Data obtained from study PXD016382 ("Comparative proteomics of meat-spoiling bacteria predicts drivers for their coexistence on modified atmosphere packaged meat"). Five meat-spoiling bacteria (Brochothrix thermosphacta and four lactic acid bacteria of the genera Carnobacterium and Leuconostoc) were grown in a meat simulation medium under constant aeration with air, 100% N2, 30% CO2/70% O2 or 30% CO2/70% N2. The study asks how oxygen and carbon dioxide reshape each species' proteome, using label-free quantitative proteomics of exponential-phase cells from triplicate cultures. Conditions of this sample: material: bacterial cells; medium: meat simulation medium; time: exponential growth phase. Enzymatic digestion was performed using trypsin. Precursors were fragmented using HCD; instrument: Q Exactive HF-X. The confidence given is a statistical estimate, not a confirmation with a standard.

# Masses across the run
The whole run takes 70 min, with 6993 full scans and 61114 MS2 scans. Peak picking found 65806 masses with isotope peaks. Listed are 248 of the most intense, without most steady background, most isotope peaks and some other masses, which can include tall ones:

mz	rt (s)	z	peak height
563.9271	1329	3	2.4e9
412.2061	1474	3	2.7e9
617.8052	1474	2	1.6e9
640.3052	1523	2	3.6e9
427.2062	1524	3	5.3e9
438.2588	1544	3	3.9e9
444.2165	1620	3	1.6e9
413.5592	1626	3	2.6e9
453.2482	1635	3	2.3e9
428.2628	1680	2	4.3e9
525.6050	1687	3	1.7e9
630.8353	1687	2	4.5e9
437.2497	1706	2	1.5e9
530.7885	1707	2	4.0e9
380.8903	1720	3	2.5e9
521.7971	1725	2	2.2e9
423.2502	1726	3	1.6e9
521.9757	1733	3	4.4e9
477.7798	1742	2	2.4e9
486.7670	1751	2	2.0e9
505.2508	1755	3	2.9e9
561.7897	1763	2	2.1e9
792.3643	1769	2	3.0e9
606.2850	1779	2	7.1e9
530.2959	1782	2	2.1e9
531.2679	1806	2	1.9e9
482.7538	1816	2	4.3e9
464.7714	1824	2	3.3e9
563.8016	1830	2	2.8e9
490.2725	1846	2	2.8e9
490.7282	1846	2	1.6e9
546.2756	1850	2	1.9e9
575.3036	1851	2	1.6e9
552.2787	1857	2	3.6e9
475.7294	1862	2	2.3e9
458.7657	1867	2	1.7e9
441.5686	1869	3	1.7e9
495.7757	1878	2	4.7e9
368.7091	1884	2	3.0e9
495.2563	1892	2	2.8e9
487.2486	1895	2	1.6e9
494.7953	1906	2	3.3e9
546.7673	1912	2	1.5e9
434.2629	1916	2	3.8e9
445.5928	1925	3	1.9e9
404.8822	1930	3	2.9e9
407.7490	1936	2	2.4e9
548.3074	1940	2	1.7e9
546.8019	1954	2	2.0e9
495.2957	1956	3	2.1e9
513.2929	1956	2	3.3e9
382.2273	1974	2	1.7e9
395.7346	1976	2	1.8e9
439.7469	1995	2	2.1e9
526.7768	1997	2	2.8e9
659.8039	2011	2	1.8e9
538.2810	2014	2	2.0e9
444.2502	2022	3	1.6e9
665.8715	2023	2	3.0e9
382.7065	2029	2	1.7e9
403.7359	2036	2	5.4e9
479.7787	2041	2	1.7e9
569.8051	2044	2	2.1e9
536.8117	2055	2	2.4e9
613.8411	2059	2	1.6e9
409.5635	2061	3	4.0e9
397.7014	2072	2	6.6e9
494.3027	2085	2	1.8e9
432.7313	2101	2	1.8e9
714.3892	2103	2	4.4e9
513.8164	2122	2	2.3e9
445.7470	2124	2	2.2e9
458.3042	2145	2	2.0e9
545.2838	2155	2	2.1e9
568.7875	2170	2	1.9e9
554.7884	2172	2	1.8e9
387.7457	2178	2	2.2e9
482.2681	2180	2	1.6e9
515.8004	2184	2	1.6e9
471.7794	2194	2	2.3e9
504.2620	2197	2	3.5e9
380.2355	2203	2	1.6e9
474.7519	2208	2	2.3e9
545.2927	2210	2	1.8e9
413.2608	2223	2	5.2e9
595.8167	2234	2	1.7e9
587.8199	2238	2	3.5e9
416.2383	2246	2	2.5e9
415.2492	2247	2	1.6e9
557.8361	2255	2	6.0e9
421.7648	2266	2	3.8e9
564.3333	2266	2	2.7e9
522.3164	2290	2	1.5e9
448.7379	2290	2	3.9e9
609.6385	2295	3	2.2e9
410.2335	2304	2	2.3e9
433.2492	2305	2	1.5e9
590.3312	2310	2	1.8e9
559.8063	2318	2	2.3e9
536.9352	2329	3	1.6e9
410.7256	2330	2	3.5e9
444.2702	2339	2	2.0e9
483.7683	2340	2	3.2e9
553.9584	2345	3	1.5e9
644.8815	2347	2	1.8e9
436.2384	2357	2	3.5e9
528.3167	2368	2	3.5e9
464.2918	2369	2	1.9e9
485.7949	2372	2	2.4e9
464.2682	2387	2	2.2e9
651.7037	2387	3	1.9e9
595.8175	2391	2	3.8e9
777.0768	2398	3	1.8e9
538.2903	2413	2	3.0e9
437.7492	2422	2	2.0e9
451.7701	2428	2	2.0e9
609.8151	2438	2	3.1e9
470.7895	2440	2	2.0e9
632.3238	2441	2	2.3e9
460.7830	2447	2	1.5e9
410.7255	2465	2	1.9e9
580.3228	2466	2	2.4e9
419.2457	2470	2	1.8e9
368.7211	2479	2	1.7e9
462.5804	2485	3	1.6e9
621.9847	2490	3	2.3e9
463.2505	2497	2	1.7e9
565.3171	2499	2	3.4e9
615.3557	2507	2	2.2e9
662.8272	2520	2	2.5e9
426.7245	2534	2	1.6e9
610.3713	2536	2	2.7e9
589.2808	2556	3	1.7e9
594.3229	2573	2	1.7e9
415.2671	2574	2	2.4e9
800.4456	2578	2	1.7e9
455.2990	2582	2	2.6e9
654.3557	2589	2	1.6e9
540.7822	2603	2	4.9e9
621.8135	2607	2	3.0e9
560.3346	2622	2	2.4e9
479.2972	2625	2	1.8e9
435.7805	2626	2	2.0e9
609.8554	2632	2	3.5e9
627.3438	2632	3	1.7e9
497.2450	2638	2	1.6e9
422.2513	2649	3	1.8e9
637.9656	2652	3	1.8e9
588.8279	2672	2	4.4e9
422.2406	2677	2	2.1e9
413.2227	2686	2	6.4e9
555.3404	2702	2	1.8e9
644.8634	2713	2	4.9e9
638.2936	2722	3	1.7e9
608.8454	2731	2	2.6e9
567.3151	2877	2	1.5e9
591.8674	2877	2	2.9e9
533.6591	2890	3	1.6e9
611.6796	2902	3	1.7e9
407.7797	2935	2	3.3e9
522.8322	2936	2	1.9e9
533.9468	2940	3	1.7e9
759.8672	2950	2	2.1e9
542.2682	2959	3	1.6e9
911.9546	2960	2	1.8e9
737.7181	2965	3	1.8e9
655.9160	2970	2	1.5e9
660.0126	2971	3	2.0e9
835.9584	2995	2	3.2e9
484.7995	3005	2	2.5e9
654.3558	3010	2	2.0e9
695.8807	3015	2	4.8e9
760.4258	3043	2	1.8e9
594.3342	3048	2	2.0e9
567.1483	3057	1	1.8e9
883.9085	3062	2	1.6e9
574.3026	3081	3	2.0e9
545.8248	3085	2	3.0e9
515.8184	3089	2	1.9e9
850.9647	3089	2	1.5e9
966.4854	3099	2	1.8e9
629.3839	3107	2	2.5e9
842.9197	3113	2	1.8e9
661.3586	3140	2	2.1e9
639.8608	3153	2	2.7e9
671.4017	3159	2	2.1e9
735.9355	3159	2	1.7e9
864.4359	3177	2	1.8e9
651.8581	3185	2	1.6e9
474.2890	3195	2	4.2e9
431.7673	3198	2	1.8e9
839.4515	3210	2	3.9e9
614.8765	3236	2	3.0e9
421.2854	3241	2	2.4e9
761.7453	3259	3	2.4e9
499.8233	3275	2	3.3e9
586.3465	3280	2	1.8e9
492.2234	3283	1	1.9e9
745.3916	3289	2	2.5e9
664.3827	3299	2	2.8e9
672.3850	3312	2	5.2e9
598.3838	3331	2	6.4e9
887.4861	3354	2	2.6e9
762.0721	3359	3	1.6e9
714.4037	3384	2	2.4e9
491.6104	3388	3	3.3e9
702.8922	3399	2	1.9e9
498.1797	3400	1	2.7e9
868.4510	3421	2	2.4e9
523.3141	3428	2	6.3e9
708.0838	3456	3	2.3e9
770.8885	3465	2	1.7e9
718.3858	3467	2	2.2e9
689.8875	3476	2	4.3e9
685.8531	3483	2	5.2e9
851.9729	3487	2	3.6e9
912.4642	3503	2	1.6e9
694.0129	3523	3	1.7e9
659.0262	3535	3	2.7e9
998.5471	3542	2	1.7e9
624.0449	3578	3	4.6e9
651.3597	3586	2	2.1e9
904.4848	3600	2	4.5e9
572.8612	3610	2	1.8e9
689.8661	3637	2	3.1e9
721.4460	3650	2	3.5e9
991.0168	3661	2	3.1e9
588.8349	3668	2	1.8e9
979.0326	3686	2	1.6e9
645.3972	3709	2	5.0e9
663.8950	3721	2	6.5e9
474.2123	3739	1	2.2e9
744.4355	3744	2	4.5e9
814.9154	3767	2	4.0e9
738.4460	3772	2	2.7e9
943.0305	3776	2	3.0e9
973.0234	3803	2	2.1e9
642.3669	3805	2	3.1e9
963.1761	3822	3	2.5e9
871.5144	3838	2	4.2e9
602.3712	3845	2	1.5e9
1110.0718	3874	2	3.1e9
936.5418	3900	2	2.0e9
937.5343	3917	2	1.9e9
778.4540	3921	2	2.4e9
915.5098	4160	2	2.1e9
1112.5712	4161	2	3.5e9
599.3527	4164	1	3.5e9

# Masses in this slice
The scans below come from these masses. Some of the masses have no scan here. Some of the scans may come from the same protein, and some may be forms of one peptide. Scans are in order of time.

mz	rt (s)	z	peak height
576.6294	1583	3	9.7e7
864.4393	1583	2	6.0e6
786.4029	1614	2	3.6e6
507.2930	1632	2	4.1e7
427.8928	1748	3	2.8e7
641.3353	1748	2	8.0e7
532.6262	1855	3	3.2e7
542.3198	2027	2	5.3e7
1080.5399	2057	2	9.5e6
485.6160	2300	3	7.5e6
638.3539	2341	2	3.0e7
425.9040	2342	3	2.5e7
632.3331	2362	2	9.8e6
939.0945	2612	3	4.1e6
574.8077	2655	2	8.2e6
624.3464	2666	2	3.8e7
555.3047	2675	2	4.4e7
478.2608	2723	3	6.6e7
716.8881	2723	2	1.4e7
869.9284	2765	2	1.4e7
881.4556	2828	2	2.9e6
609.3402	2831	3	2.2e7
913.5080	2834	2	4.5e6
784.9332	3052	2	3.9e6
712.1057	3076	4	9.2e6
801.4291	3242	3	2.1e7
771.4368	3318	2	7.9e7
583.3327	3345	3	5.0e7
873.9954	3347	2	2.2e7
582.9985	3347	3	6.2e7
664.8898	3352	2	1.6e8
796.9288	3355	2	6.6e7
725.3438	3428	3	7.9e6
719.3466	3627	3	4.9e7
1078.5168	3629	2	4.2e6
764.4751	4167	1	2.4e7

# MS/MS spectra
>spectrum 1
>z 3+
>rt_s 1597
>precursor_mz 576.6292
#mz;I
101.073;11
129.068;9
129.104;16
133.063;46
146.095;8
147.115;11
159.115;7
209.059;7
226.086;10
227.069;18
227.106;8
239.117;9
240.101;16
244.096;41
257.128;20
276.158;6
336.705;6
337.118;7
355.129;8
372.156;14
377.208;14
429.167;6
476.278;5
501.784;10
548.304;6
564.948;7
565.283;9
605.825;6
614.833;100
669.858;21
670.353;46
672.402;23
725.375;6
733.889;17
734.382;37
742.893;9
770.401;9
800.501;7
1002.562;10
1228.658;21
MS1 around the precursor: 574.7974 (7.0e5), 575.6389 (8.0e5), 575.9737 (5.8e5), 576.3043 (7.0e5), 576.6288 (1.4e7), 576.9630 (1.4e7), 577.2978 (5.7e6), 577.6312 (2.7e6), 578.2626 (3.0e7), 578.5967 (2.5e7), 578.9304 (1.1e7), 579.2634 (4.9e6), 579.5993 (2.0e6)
Candidate peptides:
  DQQQPESDKPVVTEK - very strong, 99%
Source protein: ATP-dependent Clp protease ATP-binding subunit (CKN69_08040, A0A5F0MEA2)
Explained peaks: 101.073 imm Q; 129.104 y1-H2O; 147.115 y1; 226.086 b2-H2O; 227.069 b2-NH3; 227.106 internal PE; 244.096 b2; 257.128 internal QQ; 276.158 y2; 336.705 y6++; 355.129 b3-NH3; 372.156 b3; 377.208 y3; 429.167 internal PESD; 476.278 y4; 501.784 y9++; 605.825 y11-H2O++; 614.833 y11++; 669.858 y12-H2O++; 670.353 y12-NH3++; 672.402 y6; 733.889 y13-H2O++; 734.382 y13-NH3++; 742.893 y13++; 800.501 y7; 1002.562 y9; 1228.658 y11

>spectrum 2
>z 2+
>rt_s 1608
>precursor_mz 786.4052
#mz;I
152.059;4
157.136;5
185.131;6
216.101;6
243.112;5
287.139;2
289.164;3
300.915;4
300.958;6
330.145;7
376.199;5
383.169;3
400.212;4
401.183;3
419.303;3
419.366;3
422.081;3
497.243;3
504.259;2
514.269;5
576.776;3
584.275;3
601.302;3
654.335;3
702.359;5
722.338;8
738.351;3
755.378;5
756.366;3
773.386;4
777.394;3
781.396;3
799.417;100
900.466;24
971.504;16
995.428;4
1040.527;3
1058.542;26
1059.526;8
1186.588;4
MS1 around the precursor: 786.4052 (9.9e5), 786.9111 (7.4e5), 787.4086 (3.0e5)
Candidate peptides:
  ALSNQSATPPTQSGGR - very strong, 99%
Source protein: ATP-dependent Clp protease ATP-binding subunit (CKN69_08040, A0A5F0MEA2)
Explained peaks: 157.136 a2; 185.131 b2; 216.101 internal QS; 243.112 internal NQ; 287.139 internal QSA; 289.164 y3; 330.145 internal SNQ; 376.199 y4; 400.212 y8++; 401.183 internal NQSA; 497.243 b5-NH3; 504.259 y5; 514.269 b5; 584.275 b6-NH3; 601.302 b6; 654.335 b7-H2O; 702.359 y7; 755.378 b8-H2O; 756.366 b8-NH3; 773.386 b8; 777.394 parent-H2O++; 799.417 y8; 900.466 y9; 971.504 y10; 1040.527 y11-H2O; 1058.542 y11; 1186.588 y12

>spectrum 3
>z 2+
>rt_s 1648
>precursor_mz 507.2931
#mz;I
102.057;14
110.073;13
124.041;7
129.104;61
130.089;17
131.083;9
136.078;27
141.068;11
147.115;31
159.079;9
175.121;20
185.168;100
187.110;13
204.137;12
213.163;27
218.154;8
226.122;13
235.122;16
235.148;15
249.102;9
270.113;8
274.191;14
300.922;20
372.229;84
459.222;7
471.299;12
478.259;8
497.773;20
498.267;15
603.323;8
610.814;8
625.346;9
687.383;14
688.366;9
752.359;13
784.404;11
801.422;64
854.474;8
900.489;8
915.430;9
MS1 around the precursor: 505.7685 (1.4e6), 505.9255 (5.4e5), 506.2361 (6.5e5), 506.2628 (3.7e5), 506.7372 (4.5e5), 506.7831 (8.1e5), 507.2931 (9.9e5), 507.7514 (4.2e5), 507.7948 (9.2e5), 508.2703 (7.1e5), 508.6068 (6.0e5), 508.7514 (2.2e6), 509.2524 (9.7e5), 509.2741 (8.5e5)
Candidate peptides:
  IVNSEVPQK - very strong, 99%
Source protein: ATP-dependent Clp protease ATP-binding subunit (CKN69_08040, A0A5F0MEA2)
Explained peaks: 102.057 imm E; 129.104 y1-H2O; 130.089 y1-NH3; 147.115 y1; 185.168 a2; 213.163 b2; 226.122 internal PQ; 372.229 y3; 471.299 y4; 687.383 y6; 801.422 y7; 900.489 y8

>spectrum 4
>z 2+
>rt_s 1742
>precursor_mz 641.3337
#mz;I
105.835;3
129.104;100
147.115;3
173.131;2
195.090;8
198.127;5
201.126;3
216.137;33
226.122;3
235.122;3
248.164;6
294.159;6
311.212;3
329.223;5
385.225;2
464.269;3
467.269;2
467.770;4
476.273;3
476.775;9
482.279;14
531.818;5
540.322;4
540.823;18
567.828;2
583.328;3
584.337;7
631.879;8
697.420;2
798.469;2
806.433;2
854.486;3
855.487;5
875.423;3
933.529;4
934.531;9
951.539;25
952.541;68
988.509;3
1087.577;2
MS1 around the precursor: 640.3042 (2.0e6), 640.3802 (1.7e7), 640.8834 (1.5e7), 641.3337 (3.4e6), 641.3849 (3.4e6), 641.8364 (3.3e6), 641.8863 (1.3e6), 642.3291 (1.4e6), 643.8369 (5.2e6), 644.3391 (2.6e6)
Candidate peptides:
  GHVIGQDEAIDK - strong, 90%
Source protein: ATP-dependent Clp protease ATP-binding subunit (CKN69_08040, A0A5F0MEA2)
Explained peaks: 129.104 y1-H2O; 147.115 y1; 195.090 b2; 294.159 b3; 464.269 b5; 875.423 y8; 988.509 y9; 1087.577 y10

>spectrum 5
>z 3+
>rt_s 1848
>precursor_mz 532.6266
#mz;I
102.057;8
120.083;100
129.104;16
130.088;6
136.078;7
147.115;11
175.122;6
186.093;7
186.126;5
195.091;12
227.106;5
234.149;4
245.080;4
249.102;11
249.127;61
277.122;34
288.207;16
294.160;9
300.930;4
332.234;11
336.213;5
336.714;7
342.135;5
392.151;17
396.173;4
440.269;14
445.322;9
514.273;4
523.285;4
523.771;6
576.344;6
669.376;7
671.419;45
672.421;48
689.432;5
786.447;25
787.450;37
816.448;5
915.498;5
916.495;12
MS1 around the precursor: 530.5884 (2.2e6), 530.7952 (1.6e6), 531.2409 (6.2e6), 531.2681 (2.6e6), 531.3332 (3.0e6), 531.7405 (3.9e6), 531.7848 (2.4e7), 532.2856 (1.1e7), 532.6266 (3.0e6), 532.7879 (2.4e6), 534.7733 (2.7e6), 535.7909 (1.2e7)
Compared with scan 4, this peptide measures about 314.21 Da heavier. The peaks in common include that scan's b2, b3 and y1.
Candidate peptides:
  GHVIGQDEAIDKVSK - strong, 90%
Source protein: ATP-dependent Clp protease ATP-binding subunit (CKN69_08040, A0A5F0MEA2)
Explained peaks: 102.057 imm E; 129.104 y1-H2O; 130.088 y1-NH3; 147.115 y1; 195.091 b2; 234.149 y2; 294.160 b3; 336.213 y6-H2O++; 576.344 y5; 671.419 y6-H2O; 689.432 y6
Another precursor seems to contribute: FEDPEIGKK [z=2] - 277.122 b2; 332.234 y3; 392.151 b3; 445.322 y4; 786.447 y7; 915.498 y8

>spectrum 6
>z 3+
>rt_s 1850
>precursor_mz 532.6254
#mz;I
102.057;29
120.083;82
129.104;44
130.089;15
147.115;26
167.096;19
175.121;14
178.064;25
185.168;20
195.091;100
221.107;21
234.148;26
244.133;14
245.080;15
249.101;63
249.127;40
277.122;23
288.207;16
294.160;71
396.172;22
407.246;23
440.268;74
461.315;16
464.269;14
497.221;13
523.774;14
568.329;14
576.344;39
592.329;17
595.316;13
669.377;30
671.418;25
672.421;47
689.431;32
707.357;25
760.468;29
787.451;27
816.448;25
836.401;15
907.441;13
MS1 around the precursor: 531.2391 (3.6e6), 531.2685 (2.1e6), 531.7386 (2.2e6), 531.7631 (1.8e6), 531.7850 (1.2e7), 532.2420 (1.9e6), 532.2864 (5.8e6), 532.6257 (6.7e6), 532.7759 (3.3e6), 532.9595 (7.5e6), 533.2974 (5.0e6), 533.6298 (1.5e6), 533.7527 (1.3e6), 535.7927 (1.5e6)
Same precursor as scan 5 and at about the same time. Recurring here: scan 5's b2, b3, y1, y2, y5 and y6.
Candidate peptides:
  GHVIGQDEAIDKVSK - very strong, 99%
Source protein: ATP-dependent Clp protease ATP-binding subunit (CKN69_08040, A0A5F0MEA2)
Explained peaks: 102.057 imm E; 129.104 y1-H2O; 130.089 y1-NH3; 147.115 y1; 167.096 a2; 195.091 b2; 234.148 y2; 244.133 internal DK; 245.080 internal DE; 294.160 b3; 407.246 b4; 461.315 y4; 464.269 b5; 576.344 y5; 592.329 b6; 595.316 y11++; 671.418 y6-H2O; 689.431 y6; 707.357 b7; 760.468 y7; 836.401 b8; 907.441 b9

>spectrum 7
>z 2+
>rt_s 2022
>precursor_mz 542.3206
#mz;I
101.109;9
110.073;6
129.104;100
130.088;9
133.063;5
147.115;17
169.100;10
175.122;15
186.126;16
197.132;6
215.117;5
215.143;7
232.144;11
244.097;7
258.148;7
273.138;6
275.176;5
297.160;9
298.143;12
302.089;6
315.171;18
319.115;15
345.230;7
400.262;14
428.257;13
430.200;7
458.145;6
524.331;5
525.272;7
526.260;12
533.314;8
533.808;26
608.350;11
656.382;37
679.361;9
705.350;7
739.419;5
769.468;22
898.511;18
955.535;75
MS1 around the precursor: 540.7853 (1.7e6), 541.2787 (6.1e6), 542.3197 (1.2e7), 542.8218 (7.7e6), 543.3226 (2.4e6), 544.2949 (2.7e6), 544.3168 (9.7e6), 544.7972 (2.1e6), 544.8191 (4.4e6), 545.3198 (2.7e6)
Candidate peptides:
  KGEIDPVIGR - very strong, 99%
Source protein: ATP-dependent Clp protease ATP-binding subunit (CKN69_08040, A0A5F0MEA2)
Explained peaks: 101.109 a1; 169.100 b2-NH3; 175.122 y1; 186.126 b2; 197.132 internal PV; 215.117 y2-NH3; 232.144 y2; 297.160 b3-H2O; 298.143 b3-NH3; 315.171 b3; 345.230 y3; 400.262 a4; 428.257 b4; 524.331 y5-NH3; 525.272 b5-H2O; 526.260 b5-NH3; 533.314 parent-H2O++; 533.808 parent-NH3++; 656.382 y6; 769.468 y7; 898.511 y8; 955.535 y9

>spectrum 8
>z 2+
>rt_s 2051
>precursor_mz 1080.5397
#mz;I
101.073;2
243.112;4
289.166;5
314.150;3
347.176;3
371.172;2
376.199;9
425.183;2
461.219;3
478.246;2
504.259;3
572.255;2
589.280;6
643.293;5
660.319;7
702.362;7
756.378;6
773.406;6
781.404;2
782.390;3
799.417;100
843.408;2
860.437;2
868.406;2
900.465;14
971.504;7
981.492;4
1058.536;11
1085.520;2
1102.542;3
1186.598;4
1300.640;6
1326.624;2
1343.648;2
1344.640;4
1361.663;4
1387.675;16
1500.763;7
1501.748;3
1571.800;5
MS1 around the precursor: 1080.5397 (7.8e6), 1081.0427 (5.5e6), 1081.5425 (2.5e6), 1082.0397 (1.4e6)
Compared with scan 2, the neutral mass is about 588.27 Da heavier. The peaks in common include that scan's y4, y5, y7, y8, y9, y10, y11 and y12. Moved by the same mass: that scan's b2 to 773.406 (b7 here), b5 to 1102.542 (b10 here), b8 to 1361.663 (b13 here).
Candidate peptides:
  AFQNQALSNQSATPPTQSGGR - very strong, 99%
Source protein: ATP-dependent Clp protease ATP-binding subunit (CKN69_08040, A0A5F0MEA2)
Explained peaks: 101.073 imm Q; 243.112 internal QN; 289.166 y3; 314.150 internal NQA; 347.176 b3; 371.172 internal QNQ; 376.199 y4; 461.219 b4; 504.259 y5; 572.255 b5-NH3; 589.280 b5; 643.293 b6-NH3; 660.319 b6; 702.362 y7; 756.378 b7-NH3; 773.406 b7; 781.404 y8-H2O; 782.390 y8-NH3; 799.417 y8; 843.408 b8-NH3; 860.437 b8; 900.465 y9; 971.504 y10; 1058.536 y11; 1085.520 b10-NH3; 1102.542 b10; 1186.598 y12; 1300.640 y13; 1343.648 b13-H2O; 1344.640 b13-NH3; 1361.663 b13; 1387.675 y14; 1500.763 y15; 1571.800 y16

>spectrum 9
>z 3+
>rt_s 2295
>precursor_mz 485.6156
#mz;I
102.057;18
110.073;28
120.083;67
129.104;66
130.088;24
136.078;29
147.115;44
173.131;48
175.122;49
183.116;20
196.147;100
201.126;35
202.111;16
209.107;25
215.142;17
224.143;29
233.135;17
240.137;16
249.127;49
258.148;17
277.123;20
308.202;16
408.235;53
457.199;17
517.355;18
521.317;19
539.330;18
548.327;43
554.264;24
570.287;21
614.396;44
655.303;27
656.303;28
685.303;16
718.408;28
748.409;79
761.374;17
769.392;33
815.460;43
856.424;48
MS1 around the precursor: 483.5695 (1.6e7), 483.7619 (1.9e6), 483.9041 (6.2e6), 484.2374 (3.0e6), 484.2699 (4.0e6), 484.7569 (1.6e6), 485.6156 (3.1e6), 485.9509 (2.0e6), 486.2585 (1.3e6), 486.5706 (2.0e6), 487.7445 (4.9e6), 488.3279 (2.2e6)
Candidate peptides:
  EKLPATPTEEIVK - strong, 90%
Source protein: ATP-dependent Clp protease ATP-binding subunit (CKN69_08040, A0A5F0MEA2)
Explained peaks: 102.057 a1; 129.104 y1-H2O; 130.088 y1-NH3; 147.115 y1; 240.137 b2-H2O; 258.148 b2; 408.235 y7++; 457.199 internal PTEE; 521.317 b5-H2O; 539.330 b5; 570.287 internal PTEEI; 718.408 y6; 815.460 y7

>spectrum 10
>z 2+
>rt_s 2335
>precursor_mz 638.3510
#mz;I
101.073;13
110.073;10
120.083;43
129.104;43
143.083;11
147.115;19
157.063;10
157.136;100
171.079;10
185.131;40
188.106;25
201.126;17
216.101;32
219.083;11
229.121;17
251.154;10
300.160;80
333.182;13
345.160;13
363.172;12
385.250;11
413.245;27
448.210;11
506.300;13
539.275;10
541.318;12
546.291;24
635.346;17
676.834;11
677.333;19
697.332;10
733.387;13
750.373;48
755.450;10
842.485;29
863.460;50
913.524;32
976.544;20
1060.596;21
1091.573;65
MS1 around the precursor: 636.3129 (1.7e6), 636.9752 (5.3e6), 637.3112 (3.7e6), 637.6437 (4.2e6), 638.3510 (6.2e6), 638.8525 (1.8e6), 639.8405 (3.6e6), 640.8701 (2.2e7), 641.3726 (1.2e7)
Candidate peptides:
  AIDLLDESGSKK - very strong, 99%
Source protein: ATP-dependent Clp protease ATP-binding subunit (CKN69_08040, A0A5F0MEA2)
Explained peaks: 129.104 y1-H2O; 147.115 y1; 157.136 a2; 185.131 b2; 201.126 internal ID-CO; 229.121 internal ID; 300.160 b3; 385.250 a4; 413.245 b4; 506.300 y5; 546.291 y10++; 635.346 y6; 750.373 y7; 863.460 y8; 976.544 y9; 1091.573 y10

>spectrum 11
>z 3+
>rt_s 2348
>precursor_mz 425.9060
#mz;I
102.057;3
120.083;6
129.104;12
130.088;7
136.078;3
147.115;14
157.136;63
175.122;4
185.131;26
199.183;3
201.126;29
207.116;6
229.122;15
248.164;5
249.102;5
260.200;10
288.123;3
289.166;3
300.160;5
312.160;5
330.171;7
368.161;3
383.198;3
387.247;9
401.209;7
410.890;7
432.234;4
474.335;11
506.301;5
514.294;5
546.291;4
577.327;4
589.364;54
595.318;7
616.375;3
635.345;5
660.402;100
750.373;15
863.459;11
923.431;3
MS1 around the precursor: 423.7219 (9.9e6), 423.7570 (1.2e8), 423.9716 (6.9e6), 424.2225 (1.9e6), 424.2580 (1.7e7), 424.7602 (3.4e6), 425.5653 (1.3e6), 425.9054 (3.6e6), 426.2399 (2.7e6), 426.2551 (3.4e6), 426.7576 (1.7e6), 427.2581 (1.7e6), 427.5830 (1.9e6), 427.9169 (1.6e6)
The same neutral mass as scan 10, in a different charge state and at about the same time. The peaks in common include that scan's b2, b3, y1, y5, y6, y7, y8 and y10++.
Candidate peptides:
  AIDLLDESGSKK - very strong, 99%
Source protein: ATP-dependent Clp protease ATP-binding subunit (CKN69_08040, A0A5F0MEA2)
Explained peaks: 102.057 imm E; 129.104 y1-H2O; 130.088 y1-NH3; 147.115 y1; 157.136 a2; 185.131 b2; 300.160 b3; 432.234 y8++; 506.301 y5; 546.291 y10++; 635.345 y6; 750.373 y7; 863.459 y8

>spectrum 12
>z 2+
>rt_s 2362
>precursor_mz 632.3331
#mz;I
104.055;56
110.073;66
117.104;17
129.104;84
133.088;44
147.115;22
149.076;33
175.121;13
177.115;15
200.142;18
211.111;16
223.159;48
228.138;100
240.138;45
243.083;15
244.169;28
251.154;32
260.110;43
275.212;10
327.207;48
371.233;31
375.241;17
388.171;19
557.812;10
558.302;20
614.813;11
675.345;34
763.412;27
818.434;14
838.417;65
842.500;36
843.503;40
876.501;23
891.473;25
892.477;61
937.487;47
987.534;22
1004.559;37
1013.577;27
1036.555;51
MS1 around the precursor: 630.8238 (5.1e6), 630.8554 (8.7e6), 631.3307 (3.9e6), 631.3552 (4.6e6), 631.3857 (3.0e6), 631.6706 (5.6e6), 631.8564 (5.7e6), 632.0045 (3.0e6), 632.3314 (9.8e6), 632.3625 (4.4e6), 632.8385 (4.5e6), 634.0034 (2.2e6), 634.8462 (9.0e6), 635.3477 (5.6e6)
Candidate peptides:
  MQQLMDELKK - very strong, 99%
Source protein: ATP-dependent Clp protease ATP-binding subunit (CKN69_08040, A0A5F0MEA2)
Explained peaks: 104.055 imm M; 129.104 y1-H2O; 147.115 y1; 243.083 b2-NH3; 260.110 b2; 275.212 y2; 371.233 internal ELK; 388.171 b3; 557.812 y9-H2O++; 558.302 y9-NH3++; 763.412 y6; 876.501 y7; 987.534 y8-NH3; 1004.559 y8

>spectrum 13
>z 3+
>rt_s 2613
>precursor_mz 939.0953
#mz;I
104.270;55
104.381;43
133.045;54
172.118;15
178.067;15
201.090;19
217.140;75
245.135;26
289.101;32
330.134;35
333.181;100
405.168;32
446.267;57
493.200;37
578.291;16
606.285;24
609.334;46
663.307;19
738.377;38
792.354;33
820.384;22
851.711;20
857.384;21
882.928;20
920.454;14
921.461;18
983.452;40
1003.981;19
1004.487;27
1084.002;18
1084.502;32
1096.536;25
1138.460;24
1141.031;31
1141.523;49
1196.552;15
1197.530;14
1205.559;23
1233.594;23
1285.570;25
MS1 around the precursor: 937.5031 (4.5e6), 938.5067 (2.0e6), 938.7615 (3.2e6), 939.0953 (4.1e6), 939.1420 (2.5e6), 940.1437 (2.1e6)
Candidate peptides:
  MLC[Carbamidomethyl]QNC[Carbamidomethyl]NQTESTIHLYTNMNGQR picked at isotope +2 - moderate, 70%
  MLC[Carbamidomethyl]QN[Deamidated]C[Carbamidomethyl]NQTESTIHLYTNMNGQR picked at isotope +1 - very weak, 15%
Source protein: ATP-dependent Clp protease ATP-binding subunit (CKN69_08040, A0A5F0MEA2)
Explained peaks (best match): 133.045 imm C(cam); 217.140 a2; 245.135 b2; 405.168 b3; 820.384 y7; 882.928 y15++; 983.452 y8; 1003.981 y17++; 1004.487 y17++ iso1; 1084.002 y18++; 1084.502 y18++ iso1; 1096.536 y9; 1141.031 y19++; 1141.523 y19++ iso1; 1233.594 y10

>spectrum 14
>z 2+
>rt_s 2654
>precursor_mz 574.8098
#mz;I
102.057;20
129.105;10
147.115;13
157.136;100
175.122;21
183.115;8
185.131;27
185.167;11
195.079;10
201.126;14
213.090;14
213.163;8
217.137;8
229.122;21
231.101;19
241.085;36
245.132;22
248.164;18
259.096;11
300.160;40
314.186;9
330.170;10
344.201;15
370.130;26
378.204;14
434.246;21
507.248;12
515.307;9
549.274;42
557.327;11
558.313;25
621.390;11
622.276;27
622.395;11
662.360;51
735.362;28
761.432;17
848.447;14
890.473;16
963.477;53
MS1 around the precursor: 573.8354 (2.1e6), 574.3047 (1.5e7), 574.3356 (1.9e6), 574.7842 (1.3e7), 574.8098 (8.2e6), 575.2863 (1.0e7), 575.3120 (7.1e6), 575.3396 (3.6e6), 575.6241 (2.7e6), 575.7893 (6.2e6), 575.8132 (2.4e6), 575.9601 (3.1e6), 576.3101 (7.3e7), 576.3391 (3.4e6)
Candidate peptides:
  AIDLLDESGSK picked at isotope +1 - strong, 90%
Source protein: ATP-dependent Clp protease ATP-binding subunit (CKN69_08040, A0A5F0MEA2)
Explained peaks: 102.057 imm E; 129.105 y1-H2O; 147.115 y1; 157.136 a2; 185.131 b2; 300.160 b3; 378.204 y4; 507.248 y5; 622.276 y6; 735.362 y7; 848.447 y8; 963.477 y9

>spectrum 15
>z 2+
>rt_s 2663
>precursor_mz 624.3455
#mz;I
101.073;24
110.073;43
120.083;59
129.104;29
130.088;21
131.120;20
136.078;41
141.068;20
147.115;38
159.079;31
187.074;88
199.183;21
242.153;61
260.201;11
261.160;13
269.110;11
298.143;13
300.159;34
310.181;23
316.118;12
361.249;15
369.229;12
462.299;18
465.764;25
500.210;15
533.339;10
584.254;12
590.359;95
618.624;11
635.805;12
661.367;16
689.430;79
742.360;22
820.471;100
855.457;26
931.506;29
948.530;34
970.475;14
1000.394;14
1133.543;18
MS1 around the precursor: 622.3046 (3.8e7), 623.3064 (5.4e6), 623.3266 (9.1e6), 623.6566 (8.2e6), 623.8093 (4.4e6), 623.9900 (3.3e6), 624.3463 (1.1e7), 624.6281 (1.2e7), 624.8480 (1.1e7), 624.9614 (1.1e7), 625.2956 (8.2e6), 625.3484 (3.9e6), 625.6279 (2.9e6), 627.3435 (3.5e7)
Candidate peptides:
  GELQMVGATTLK - very strong, 99%
Source protein: ATP-dependent Clp protease ATP-binding subunit (CKN69_08040, A0A5F0MEA2)
Explained peaks: 101.073 imm Q; 129.104 y1-H2O; 130.088 y1-NH3; 147.115 y1; 159.079 a2; 187.074 b2; 242.153 internal LQ; 260.201 y2; 300.159 b3; 361.249 y3; 462.299 y4; 465.764 y9-H2O++; 533.339 y5; 590.359 y6; 689.430 y7; 820.471 y8; 931.506 y9-NH3; 948.530 y9; 970.475 b10-H2O

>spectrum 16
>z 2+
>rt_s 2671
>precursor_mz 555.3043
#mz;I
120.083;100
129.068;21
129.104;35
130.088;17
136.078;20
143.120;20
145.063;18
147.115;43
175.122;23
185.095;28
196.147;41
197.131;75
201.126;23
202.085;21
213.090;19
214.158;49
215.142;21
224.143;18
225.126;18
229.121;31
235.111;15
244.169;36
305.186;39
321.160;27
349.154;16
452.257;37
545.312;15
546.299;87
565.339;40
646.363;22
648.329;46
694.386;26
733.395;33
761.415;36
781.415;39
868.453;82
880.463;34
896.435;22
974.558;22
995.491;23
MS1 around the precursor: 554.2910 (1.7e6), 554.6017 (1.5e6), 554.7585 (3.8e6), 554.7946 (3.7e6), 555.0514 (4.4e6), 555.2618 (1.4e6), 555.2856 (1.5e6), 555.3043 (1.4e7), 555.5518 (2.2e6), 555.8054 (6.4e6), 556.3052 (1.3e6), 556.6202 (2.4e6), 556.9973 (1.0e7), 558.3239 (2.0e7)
Candidate peptides:
  QLSSELFGTK - very strong, 99%
Source protein: ATP-dependent Clp protease ATP-binding subunit (CKN69_08040, A0A5F0MEA2)
Explained peaks: 120.083 imm F; 129.104 y1-H2O; 130.088 y1-NH3; 147.115 y1; 201.126 internal LS; 214.158 a2; 224.143 b2-H2O; 225.126 b2-NH3; 305.186 y3; 452.257 y4; 546.299 parent-H2O++; 565.339 y5; 694.386 y6; 781.415 y7; 868.453 y8
Another precursor seems to contribute: IDFSTGDVVR [z=2] - 175.122 y1; 229.121 b2; 545.312 y5; 646.363 y6; 733.395 y7; 880.463 y8; 995.491 y9

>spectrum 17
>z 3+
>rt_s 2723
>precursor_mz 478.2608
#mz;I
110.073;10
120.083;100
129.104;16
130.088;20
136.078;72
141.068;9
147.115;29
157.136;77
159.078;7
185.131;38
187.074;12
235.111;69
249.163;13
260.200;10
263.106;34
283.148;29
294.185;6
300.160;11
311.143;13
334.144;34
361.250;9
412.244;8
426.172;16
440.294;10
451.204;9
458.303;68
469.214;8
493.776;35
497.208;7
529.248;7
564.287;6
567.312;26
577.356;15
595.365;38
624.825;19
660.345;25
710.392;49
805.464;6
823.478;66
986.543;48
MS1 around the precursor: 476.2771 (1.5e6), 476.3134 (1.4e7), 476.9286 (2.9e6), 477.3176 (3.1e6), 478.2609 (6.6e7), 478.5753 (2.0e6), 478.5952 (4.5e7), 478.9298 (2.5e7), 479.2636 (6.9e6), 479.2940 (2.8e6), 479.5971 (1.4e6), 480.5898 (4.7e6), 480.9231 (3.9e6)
Candidate peptides:
  IADFYLDHPTIK - very strong, 99%
Source protein: ATP-dependent Clp protease ATP-binding subunit (CKN69_08040, A0A5F0MEA2)
Explained peaks: 110.073 imm H; 120.083 imm F; 129.104 y1-H2O; 130.088 y1-NH3; 136.078 imm Y; 147.115 y1; 157.136 a2; 159.078 internal AD-CO; 185.131 b2; 187.074 internal AD; 235.111 internal DF-CO; 260.200 y2; 263.106 internal DF; 283.148 internal FY-CO; 300.160 b3; 311.143 internal FY; 334.144 internal ADF; 361.250 y3; 412.244 y7++; 426.172 internal DFY; 440.294 y4-H2O; 451.204 internal DHPT; 458.303 y4; 493.776 y8++; 497.208 internal ADFY; 529.248 internal YLDH; 567.312 y9++; 577.356 y5-H2O; 595.365 y5; 624.825 y10++; 660.345 y11++; 710.392 y6; 805.464 y7-H2O; 823.478 y7; 986.543 y8

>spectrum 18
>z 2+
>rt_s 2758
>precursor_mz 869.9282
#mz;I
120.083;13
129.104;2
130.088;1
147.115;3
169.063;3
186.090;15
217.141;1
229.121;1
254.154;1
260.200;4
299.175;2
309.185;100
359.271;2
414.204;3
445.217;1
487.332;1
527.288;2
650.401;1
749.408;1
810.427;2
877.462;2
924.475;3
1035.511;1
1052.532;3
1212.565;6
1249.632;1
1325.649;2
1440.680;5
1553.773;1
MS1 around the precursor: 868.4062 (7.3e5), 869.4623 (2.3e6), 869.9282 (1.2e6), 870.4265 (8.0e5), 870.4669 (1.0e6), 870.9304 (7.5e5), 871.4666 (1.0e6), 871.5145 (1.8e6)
Candidate peptides:
  GQIDLC[Carbamidomethyl]QNC[Carbamidomethyl]YQVLK - very strong, 99%
Source protein: ATP-dependent Clp protease ATP-binding subunit (CKN69_08040, A0A5F0MEA2)
Explained peaks: 129.104 y1-H2O; 130.088 y1-NH3; 147.115 y1; 169.063 b2-NH3; 186.090 b2; 260.200 y2; 299.175 b3; 359.271 y3; 414.204 b4; 487.332 y4; 527.288 b5; 650.401 y5; 810.427 y6; 924.475 y7; 1035.511 y8-NH3; 1052.532 y8; 1212.565 y9; 1325.649 y10; 1440.680 y11; 1553.773 y12

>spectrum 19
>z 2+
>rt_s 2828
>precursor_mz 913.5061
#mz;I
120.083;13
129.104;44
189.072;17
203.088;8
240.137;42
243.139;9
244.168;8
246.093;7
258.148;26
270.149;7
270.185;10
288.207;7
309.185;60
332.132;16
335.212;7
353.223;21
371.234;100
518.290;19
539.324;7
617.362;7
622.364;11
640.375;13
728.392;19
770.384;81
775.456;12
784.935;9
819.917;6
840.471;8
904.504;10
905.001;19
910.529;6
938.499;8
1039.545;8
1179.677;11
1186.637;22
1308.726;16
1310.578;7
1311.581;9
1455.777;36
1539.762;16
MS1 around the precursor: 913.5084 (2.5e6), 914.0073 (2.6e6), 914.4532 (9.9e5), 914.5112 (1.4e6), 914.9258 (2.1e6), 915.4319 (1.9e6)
Compared with scan 9, this peptide measures about 371.17 Da heavier. Recurring here: scan 9's b2 and b5. Shifted by that mass: that scan's y1 to 518.290 (y4 here), y7 to 1186.637 (y10 here).
Candidate peptides:
  EKLPATPTEEIVKIEE - strong, 90%
Source protein: ATP-dependent Clp protease ATP-binding subunit (CKN69_08040, A0A5F0MEA2)
Explained peaks: 240.137 b2-H2O; 243.139 internal EI; 258.148 b2; 270.149 internal PAT; 353.223 b3-H2O; 371.234 b3; 518.290 y4; 539.324 b5; 617.362 y5; 622.364 b6-H2O; 640.375 b6; 728.392 y13++; 775.456 b14++; 784.935 y14++; 840.471 y15-NH3++; 904.504 parent-H2O++; 905.001 parent-NH3++; 1186.637 y10; 1308.726 b12; 1455.777 y13

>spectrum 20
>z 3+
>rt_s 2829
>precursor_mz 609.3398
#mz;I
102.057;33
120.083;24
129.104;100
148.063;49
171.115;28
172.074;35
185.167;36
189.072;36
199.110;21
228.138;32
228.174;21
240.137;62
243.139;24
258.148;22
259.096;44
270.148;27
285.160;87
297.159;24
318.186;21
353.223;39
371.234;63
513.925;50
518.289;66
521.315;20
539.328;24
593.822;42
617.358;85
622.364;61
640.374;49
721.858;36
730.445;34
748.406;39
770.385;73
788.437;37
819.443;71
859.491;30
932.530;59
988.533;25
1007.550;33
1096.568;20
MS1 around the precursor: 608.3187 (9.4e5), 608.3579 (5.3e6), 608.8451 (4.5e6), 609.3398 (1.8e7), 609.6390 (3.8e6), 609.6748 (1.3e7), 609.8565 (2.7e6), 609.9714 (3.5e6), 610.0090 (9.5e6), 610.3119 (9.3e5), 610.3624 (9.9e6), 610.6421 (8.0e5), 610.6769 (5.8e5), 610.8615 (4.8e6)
The same neutral mass as scan 19, in a different charge state and at about the same time. Shared peaks include that scan's b2, b3, b5, b6, y4 and y5.
Candidate peptides:
  EKLPATPTEEIVKIEE - very strong, 99%
Source protein: ATP-dependent Clp protease ATP-binding subunit (CKN69_08040, A0A5F0MEA2)
Explained peaks: 102.057 a1; 148.063 y1; 171.115 internal TP-CO; 199.110 internal TP; 228.174 internal VK; 240.137 b2-H2O; 243.139 internal EI; 258.148 b2; 259.096 y2-H2O; 270.148 internal PAT; 353.223 b3-H2O; 371.234 b3; 518.289 y4; 521.315 b5-H2O; 539.328 b5; 593.822 y10++; 617.358 y5; 622.364 b6-H2O; 640.374 b6; 730.445 y6; 859.491 y7; 988.533 y8; 1096.568 b10
Another precursor seems to contribute: NGLLASLNSTAR [z=2] - 172.074 b2; 285.160 b3; 748.406 y7; 819.443 y8; 932.530 y9

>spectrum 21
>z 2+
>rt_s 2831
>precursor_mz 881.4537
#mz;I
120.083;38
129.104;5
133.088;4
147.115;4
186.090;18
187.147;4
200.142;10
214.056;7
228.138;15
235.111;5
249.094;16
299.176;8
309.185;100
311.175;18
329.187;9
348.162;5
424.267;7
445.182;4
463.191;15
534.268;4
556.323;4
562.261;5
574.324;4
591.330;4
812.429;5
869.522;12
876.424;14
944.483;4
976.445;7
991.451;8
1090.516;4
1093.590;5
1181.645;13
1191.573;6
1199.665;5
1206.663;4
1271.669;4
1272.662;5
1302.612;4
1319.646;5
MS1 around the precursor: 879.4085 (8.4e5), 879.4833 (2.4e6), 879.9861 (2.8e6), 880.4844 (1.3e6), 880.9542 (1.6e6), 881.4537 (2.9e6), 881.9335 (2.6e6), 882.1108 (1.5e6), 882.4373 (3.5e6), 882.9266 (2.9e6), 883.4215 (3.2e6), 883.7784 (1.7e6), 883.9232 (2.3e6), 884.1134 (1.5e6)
Candidate peptides:
  NLTIQTVDPQM[Oxidation]IEDK picked at isotope +1 - very strong, 98%
Source protein: ATP-dependent Clp protease ATP-binding subunit (CKN69_08040, A0A5F0MEA2)
Explained peaks: 129.104 y1-H2O; 147.115 y1; 200.142 a2; 228.138 b2; 311.175 b3-H2O; 329.187 b3; 812.429 y7-CH4SO; 876.424 y7; 991.451 y8; 1090.516 y9; 1191.573 y10; 1302.612 y11-NH3

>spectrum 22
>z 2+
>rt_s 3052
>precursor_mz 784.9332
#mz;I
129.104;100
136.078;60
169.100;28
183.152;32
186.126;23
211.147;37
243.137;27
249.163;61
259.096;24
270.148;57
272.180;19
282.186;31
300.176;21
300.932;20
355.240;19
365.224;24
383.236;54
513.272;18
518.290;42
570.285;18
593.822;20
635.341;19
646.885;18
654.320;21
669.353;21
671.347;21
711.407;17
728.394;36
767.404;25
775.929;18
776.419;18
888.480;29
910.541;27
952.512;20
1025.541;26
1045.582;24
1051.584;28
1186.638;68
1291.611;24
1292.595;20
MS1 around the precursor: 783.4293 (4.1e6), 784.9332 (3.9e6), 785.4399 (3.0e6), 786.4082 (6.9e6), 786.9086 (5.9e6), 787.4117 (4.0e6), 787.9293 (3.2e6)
Against scan 20, this peptide measures about 257.15 Da lighter. Shared peaks include scan 20's y4 and y10++. Shifted by that mass: scan 20's b5 to 282.186 (b3 here), b6 to 383.236 (b4 here).
Candidate peptides:
  LPATPTEEIVKIEE - very strong, 99%
Source protein: ATP-dependent Clp protease ATP-binding subunit (CKN69_08040, A0A5F0MEA2)
Explained peaks: 169.100 internal PA; 183.152 a2; 211.147 b2; 243.137 internal EI; 259.096 y2-H2O; 270.148 internal PAT; 282.186 b3; 355.240 a4; 365.224 b4-H2O; 383.236 b4; 518.290 y4; 570.285 internal PTEEI; 593.822 y10++; 635.341 y11-H2O++; 646.885 b12++; 669.353 internal PTEEIV; 671.347 y12-NH3++; 711.407 b13++; 728.394 y13++; 775.929 parent-H2O++; 776.419 parent-NH3++; 952.512 b9; 1051.584 b10; 1186.638 y10

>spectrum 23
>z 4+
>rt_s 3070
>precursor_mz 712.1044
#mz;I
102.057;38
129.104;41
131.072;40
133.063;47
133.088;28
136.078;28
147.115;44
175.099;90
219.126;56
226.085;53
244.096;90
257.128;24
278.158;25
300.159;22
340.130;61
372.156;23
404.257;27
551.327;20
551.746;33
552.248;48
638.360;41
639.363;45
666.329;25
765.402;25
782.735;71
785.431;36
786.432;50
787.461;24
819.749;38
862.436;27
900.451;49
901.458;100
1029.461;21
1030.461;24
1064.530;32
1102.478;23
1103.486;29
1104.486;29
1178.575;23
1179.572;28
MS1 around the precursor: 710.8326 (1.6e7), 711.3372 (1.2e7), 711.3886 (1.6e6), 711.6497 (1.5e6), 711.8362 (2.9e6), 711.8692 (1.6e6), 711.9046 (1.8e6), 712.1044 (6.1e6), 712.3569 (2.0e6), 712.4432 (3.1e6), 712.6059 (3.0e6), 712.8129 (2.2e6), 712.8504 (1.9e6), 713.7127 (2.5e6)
Relative to scan 1, the neutral mass is about 1117.52 Da heavier. The peaks in common include that scan's b2, b3 and y1.
Candidate peptides:
  DQQQPESDKPVVTEKDMEQIIEMK - weak, 60%
Source protein: ATP-dependent Clp protease ATP-binding subunit (CKN69_08040, A0A5F0MEA2), if the peptide is right
Explained peaks: 102.057 imm E; 129.104 y1-H2O; 147.115 y1; 226.085 b2-H2O; 244.096 b2; 278.158 y2; 372.156 b3; 782.735 y20+++

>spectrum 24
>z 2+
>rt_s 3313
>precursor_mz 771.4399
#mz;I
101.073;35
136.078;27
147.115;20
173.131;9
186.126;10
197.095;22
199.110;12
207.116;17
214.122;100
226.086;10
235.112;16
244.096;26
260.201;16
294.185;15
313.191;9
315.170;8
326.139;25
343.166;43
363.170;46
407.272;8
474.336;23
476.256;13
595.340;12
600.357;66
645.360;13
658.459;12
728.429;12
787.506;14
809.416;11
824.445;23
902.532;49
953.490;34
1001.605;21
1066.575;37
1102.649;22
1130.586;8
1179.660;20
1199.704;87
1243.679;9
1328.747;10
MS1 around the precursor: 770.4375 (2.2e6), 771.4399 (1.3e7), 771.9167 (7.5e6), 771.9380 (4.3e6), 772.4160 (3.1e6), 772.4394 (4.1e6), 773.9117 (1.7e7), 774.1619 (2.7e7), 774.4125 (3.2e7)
Candidate peptides:
  VNEPTVDEAITILK - very strong, 99%
Source protein: ATP-dependent Clp protease ATP-binding subunit (CKN69_08040, A0A5F0MEA2)
Explained peaks: 147.115 y1; 186.126 a2; 197.095 b2-NH3; 199.110 internal PT; 214.122 b2; 226.086 internal NE-H2O; 244.096 internal NE; 260.201 y2; 315.170 a3; 326.139 b3-NH3; 343.166 b3; 474.336 y4; 600.357 y11++; 658.459 y6; 787.506 y7; 902.532 y8; 1001.605 y9; 1102.649 y10; 1199.704 y11; 1328.747 y12
Another precursor seems to contribute: YAQLLETQGMIFK [z=2] - 235.112 b2; 294.185 y2; 363.170 b3; 407.272 y3; 476.256 b4; 595.340 y5; 824.445 y7; 953.490 y8; 1066.575 y9; 1179.660 y10

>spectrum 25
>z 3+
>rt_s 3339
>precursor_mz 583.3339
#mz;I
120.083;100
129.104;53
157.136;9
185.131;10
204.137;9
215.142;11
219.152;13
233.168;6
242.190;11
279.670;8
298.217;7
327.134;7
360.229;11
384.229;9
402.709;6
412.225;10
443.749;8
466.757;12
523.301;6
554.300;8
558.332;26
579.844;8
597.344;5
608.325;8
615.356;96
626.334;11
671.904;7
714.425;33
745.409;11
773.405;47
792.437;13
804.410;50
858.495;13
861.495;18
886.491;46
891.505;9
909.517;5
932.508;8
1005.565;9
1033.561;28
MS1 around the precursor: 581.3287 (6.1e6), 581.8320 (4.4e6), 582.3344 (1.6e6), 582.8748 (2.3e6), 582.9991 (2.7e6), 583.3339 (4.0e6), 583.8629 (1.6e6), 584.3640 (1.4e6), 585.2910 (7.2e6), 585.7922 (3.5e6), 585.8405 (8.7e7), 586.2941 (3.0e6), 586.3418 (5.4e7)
Candidate peptides:
  DRPIGSFLFVGPTGVGK picked at isotope +1 - very strong, 99%
Source protein: ATP-dependent Clp protease ATP-binding subunit (CKN69_08040, A0A5F0MEA2)
Explained peaks: 120.083 imm F; 129.104 y1-H2O; 204.137 y2; 279.670 y6++; 360.229 y4; 412.225 internal PTGVG; 443.749 b8++; 558.332 y6; 597.344 y7-H2O; 608.325 b6-H2O; 615.356 y7; 626.334 b6; 714.425 y8; 745.409 a7; 773.405 b7; 858.495 a8; 861.495 y9; 886.491 b8; 1005.565 a9; 1033.561 b9

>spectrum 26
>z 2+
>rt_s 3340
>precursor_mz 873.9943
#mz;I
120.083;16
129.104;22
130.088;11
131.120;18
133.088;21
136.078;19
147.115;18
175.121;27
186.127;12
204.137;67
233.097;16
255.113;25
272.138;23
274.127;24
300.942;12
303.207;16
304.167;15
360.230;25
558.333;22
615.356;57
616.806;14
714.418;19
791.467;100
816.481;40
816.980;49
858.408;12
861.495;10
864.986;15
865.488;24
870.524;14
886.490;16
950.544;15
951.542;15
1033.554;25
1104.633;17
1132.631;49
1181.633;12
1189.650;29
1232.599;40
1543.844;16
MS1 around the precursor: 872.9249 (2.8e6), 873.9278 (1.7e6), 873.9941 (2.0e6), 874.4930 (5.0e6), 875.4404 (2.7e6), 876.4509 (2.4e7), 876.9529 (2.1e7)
Candidate peptides:
  DRPIGSFLFVGPTGVGK - very strong, 99%
Source protein: ATP-dependent Clp protease ATP-binding subunit (CKN69_08040, A0A5F0MEA2)
Explained peaks: 120.083 imm F; 129.104 y1-H2O; 130.088 y1-NH3; 147.115 y1; 186.127 y2-H2O; 204.137 y2; 255.113 b2-NH3; 272.138 b2; 303.207 y3; 360.230 y4; 558.333 y6; 615.356 y7; 714.418 y8; 816.481 y16++; 816.980 y16++ iso1; 861.495 y9; 864.986 parent-H2O++; 865.488 parent-H2O++ iso1; 886.490 b8; 1033.554 b9; 1104.633 y11-NH3; 1132.631 b10; 1189.650 b11; 1543.844 b15

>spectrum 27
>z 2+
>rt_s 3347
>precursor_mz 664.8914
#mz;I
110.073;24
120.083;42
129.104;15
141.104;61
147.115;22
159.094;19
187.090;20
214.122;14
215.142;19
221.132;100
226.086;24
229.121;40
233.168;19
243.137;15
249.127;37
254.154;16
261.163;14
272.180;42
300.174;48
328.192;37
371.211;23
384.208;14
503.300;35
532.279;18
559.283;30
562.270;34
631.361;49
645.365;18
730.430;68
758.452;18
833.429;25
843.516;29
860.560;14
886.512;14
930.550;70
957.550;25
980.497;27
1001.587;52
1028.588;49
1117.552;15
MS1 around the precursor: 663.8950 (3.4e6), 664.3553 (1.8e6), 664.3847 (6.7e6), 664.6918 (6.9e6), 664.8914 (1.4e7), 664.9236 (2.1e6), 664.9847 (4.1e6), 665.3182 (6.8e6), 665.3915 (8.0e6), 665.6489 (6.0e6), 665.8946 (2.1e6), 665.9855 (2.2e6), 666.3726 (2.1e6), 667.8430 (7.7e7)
Candidate peptides:
  LDVASLVQGTGIR - very strong, 99%
Source protein: ATP-dependent Clp protease ATP-binding subunit (CKN69_08040, A0A5F0MEA2)
Explained peaks: 229.121 b2; 328.192 b3; 503.300 y5; 631.361 y6; 730.430 y7; 843.516 y8; 930.550 y9; 1001.587 y10
Another precursor seems to contribute: LWAAQLINAAEK [z=2] - 147.115 y1; 300.174 b2; 371.211 b3; 532.279 y5; 645.365 y6; 758.452 y7; 886.512 y8; 957.550 y9; 1028.588 y10

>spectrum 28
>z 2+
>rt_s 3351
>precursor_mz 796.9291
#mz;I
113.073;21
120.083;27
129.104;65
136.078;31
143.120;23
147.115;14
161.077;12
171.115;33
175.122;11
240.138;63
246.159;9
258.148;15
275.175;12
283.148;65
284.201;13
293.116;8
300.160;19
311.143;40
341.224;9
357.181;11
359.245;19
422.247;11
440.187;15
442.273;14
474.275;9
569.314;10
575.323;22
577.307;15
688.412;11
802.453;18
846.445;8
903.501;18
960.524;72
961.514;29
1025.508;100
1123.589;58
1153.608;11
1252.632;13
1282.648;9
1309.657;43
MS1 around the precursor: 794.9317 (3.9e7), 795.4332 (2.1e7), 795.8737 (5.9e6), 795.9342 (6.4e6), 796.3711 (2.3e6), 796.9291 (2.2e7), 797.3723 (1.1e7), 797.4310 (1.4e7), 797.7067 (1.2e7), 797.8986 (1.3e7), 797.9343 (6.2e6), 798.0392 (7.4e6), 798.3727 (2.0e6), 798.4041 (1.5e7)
Candidate peptides:
  GLLGEYGTNLTDLAR - very strong, 99%
Source protein: ATP-dependent Clp protease ATP-binding subunit (CKN69_08040, A0A5F0MEA2)
Explained peaks: 136.078 imm Y; 143.120 a2; 171.115 b2; 175.122 y1; 246.159 y2; 284.201 b3; 293.116 internal EY; 300.160 internal LGE; 341.224 b4; 359.245 y3; 474.275 y4; 575.323 y5; 688.412 y6; 802.453 y7; 903.501 y8; 960.524 y9; 1123.589 y10; 1252.632 y11; 1309.657 y12

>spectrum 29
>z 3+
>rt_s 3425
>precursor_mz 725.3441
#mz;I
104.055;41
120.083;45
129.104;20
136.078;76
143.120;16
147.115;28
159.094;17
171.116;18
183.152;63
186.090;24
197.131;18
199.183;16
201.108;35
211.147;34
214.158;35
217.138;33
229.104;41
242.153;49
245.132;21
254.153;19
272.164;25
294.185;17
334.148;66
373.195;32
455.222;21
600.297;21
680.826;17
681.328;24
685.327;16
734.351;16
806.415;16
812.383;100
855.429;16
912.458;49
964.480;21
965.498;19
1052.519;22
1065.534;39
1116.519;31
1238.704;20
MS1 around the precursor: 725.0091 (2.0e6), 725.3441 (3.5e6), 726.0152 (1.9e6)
Candidate peptides:
  MNRPTPDPFGM[Oxidation]GGLDEFFK picked at isotope +2 - very strong, 99%
Source protein: ATP-dependent Clp protease ATP-binding subunit (CKN69_08040, A0A5F0MEA2)
Explained peaks: 104.055 imm M; 120.083 imm F; 129.104 y1-H2O; 147.115 y1; 294.185 y2; 455.222 b8++; 600.297 b5; 680.826 y12++; 681.328 y12++ iso1; 685.327 y5; 812.383 b7; 855.429 y7; 912.458 y8; 1052.519 y10-CH4SO; 1116.519 y10

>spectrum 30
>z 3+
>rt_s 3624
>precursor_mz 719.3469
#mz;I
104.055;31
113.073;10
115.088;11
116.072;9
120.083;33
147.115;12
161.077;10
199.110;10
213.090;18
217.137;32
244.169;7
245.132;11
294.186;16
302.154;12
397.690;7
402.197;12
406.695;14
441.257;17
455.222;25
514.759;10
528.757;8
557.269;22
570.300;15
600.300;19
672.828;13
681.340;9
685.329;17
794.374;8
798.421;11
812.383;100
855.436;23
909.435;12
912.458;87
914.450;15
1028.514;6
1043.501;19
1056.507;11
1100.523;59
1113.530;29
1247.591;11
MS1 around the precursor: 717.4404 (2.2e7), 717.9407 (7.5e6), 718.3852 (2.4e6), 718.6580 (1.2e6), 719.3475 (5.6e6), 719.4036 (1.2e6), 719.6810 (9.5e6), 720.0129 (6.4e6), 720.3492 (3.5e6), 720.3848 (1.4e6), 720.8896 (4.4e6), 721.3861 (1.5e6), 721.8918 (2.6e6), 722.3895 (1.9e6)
Candidate peptides:
  MNRPTPDPFGMGGLDEFFK - very strong, 99%
Source protein: ATP-dependent Clp protease ATP-binding subunit (CKN69_08040, A0A5F0MEA2)
Explained peaks: 104.055 imm M; 120.083 imm F; 147.115 y1; 199.110 internal PT; 213.090 internal PD; 217.137 internal PF-CO; 245.132 internal PF; 294.186 y2; 302.154 internal PFG; 397.690 b7-H2O++; 402.197 b3; 406.695 b7++; 441.257 y3; 455.222 b8++; 528.757 b9++; 557.269 b10++; 570.300 y4; 600.300 b5; 672.828 y12++; 685.329 y5; 794.374 b7-H2O; 798.421 y6; 812.383 b7; 855.436 y7; 909.435 b8; 912.458 y8; 1028.514 a9; 1043.501 y9; 1056.507 b9; 1100.523 y10; 1113.530 b10; 1247.591 y11

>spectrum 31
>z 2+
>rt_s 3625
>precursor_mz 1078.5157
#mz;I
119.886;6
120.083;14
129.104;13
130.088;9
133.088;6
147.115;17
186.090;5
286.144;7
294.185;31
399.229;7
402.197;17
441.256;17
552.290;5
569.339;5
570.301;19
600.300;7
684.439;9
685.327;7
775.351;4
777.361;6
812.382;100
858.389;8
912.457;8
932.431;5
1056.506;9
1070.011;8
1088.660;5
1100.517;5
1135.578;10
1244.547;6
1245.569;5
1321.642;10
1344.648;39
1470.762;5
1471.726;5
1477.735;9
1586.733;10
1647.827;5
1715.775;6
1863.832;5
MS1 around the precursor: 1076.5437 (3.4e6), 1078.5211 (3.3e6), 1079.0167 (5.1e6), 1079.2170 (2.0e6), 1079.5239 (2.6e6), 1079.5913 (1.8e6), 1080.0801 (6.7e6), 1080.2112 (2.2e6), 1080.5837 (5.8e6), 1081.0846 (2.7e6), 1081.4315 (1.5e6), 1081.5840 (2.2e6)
Same neutral mass as scan 30, at another charge and at about the same time. The peaks in common include that scan's b9, y1, y2, y3, y4, y5, y8 and y10.
Candidate peptides:
  MNRPTPDPFGMGGLDEFFK - very strong, 99%
Source protein: ATP-dependent Clp protease ATP-binding subunit (CKN69_08040, A0A5F0MEA2)
Explained peaks: 120.083 imm F; 129.104 y1-H2O; 130.088 y1-NH3; 147.115 y1; 286.144 internal GLD; 294.185 y2; 402.197 b3; 441.256 y3; 552.290 y4-H2O; 570.301 y4; 600.300 b5; 685.327 y5; 812.382 b7; 858.389 b16++; 912.457 y8; 1056.506 b9; 1070.011 parent-NH3++; 1100.517 y10; 1344.648 y12; 1586.733 b15; 1715.775 b16

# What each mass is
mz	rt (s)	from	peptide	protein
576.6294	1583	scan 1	DQQQPESDKPVVTEK	ATP-dependent Clp protease ATP-binding subunit (A0A5F0MEA2)
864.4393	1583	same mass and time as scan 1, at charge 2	DQQQPESDKPVVTEK	ATP-dependent Clp protease ATP-binding subunit (A0A5F0MEA2)
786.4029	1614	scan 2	ALSNQSATPPTQSGGR	ATP-dependent Clp protease ATP-binding subunit (A0A5F0MEA2)
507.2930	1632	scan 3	IVNSEVPQK	ATP-dependent Clp protease ATP-binding subunit (A0A5F0MEA2)
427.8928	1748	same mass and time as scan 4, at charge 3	GHVIGQDEAIDK	ATP-dependent Clp protease ATP-binding subunit (A0A5F0MEA2)
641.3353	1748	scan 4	GHVIGQDEAIDK	ATP-dependent Clp protease ATP-binding subunit (A0A5F0MEA2)
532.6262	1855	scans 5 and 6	GHVIGQDEAIDKVSK	ATP-dependent Clp protease ATP-binding subunit (A0A5F0MEA2)
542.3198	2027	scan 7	KGEIDPVIGR	ATP-dependent Clp protease ATP-binding subunit (A0A5F0MEA2)
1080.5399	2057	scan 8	AFQNQALSNQSATPPTQSGGR	ATP-dependent Clp protease ATP-binding subunit (A0A5F0MEA2)
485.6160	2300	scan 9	EKLPATPTEEIVK	ATP-dependent Clp protease ATP-binding subunit (A0A5F0MEA2)
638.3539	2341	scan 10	AIDLLDESGSKK	ATP-dependent Clp protease ATP-binding subunit (A0A5F0MEA2)
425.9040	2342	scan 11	AIDLLDESGSKK	ATP-dependent Clp protease ATP-binding subunit (A0A5F0MEA2)
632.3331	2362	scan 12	MQQLMDELKK	ATP-dependent Clp protease ATP-binding subunit (A0A5F0MEA2)
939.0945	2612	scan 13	MLC[Carbamidomethyl]QNC[Carbamidomethyl]NQTESTIHLYTNMNGQR picked at isotope +2 (uncertain)	ATP-dependent Clp protease ATP-binding subunit (A0A5F0MEA2)
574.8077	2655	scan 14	AIDLLDESGSK picked at isotope +1	ATP-dependent Clp protease ATP-binding subunit (A0A5F0MEA2)
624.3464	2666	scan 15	GELQMVGATTLK	ATP-dependent Clp protease ATP-binding subunit (A0A5F0MEA2)
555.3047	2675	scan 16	QLSSELFGTK	ATP-dependent Clp protease ATP-binding subunit (A0A5F0MEA2)
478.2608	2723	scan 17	IADFYLDHPTIK	ATP-dependent Clp protease ATP-binding subunit (A0A5F0MEA2)
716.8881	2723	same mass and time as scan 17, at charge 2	IADFYLDHPTIK	ATP-dependent Clp protease ATP-binding subunit (A0A5F0MEA2)
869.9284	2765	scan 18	GQIDLC[Carbamidomethyl]QNC[Carbamidomethyl]YQVLK	ATP-dependent Clp protease ATP-binding subunit (A0A5F0MEA2)
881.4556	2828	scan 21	NLTIQTVDPQM[Oxidation]IEDK picked at isotope +1	ATP-dependent Clp protease ATP-binding subunit (A0A5F0MEA2)
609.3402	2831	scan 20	EKLPATPTEEIVKIEE	ATP-dependent Clp protease ATP-binding subunit (A0A5F0MEA2)
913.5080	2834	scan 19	EKLPATPTEEIVKIEE	ATP-dependent Clp protease ATP-binding subunit (A0A5F0MEA2)
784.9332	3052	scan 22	LPATPTEEIVKIEE	ATP-dependent Clp protease ATP-binding subunit (A0A5F0MEA2)
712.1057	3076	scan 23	DQQQPESDKPVVTEKDMEQIIEMK (uncertain)	ATP-dependent Clp protease ATP-binding subunit (A0A5F0MEA2), if the peptide is right
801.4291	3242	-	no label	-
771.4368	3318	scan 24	VNEPTVDEAITILK	ATP-dependent Clp protease ATP-binding subunit (A0A5F0MEA2)
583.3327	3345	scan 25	DRPIGSFLFVGPTGVGK picked at isotope +1	ATP-dependent Clp protease ATP-binding subunit (A0A5F0MEA2)
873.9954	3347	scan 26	DRPIGSFLFVGPTGVGK	ATP-dependent Clp protease ATP-binding subunit (A0A5F0MEA2)
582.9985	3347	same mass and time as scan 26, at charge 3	DRPIGSFLFVGPTGVGK	ATP-dependent Clp protease ATP-binding subunit (A0A5F0MEA2)
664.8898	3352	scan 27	LDVASLVQGTGIR	ATP-dependent Clp protease ATP-binding subunit (A0A5F0MEA2)
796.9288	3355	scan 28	GLLGEYGTNLTDLAR	ATP-dependent Clp protease ATP-binding subunit (A0A5F0MEA2)
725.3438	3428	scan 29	MNRPTPDPFGM[Oxidation]GGLDEFFK picked at isotope +2	ATP-dependent Clp protease ATP-binding subunit (A0A5F0MEA2)
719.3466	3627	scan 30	MNRPTPDPFGMGGLDEFFK	ATP-dependent Clp protease ATP-binding subunit (A0A5F0MEA2)
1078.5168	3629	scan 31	MNRPTPDPFGMGGLDEFFK	ATP-dependent Clp protease ATP-binding subunit (A0A5F0MEA2)
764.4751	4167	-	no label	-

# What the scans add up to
- Scans 1, 2, 3, 4, 5, 6, 7, 8, 9, 10, 11, 12, 13, 14, 15, 16, 17, 18, 19, 20, 21, 22, 24, 25, 26, 27, 28, 29, 30 and 31: 24 peptides of ATP-dependent Clp protease ATP-binding subunit (CKN69_08040, A0A5F0MEA2). These scans cover residues 1-37, 47-86, 99-123, 163-171, 180-192, 199-208, 245-256, 276-289, 328-354, 389-403, 437-451, 464-480, 486-495, 699-710 and 728-743 of its 743 residues. Scan 23 may belong here too.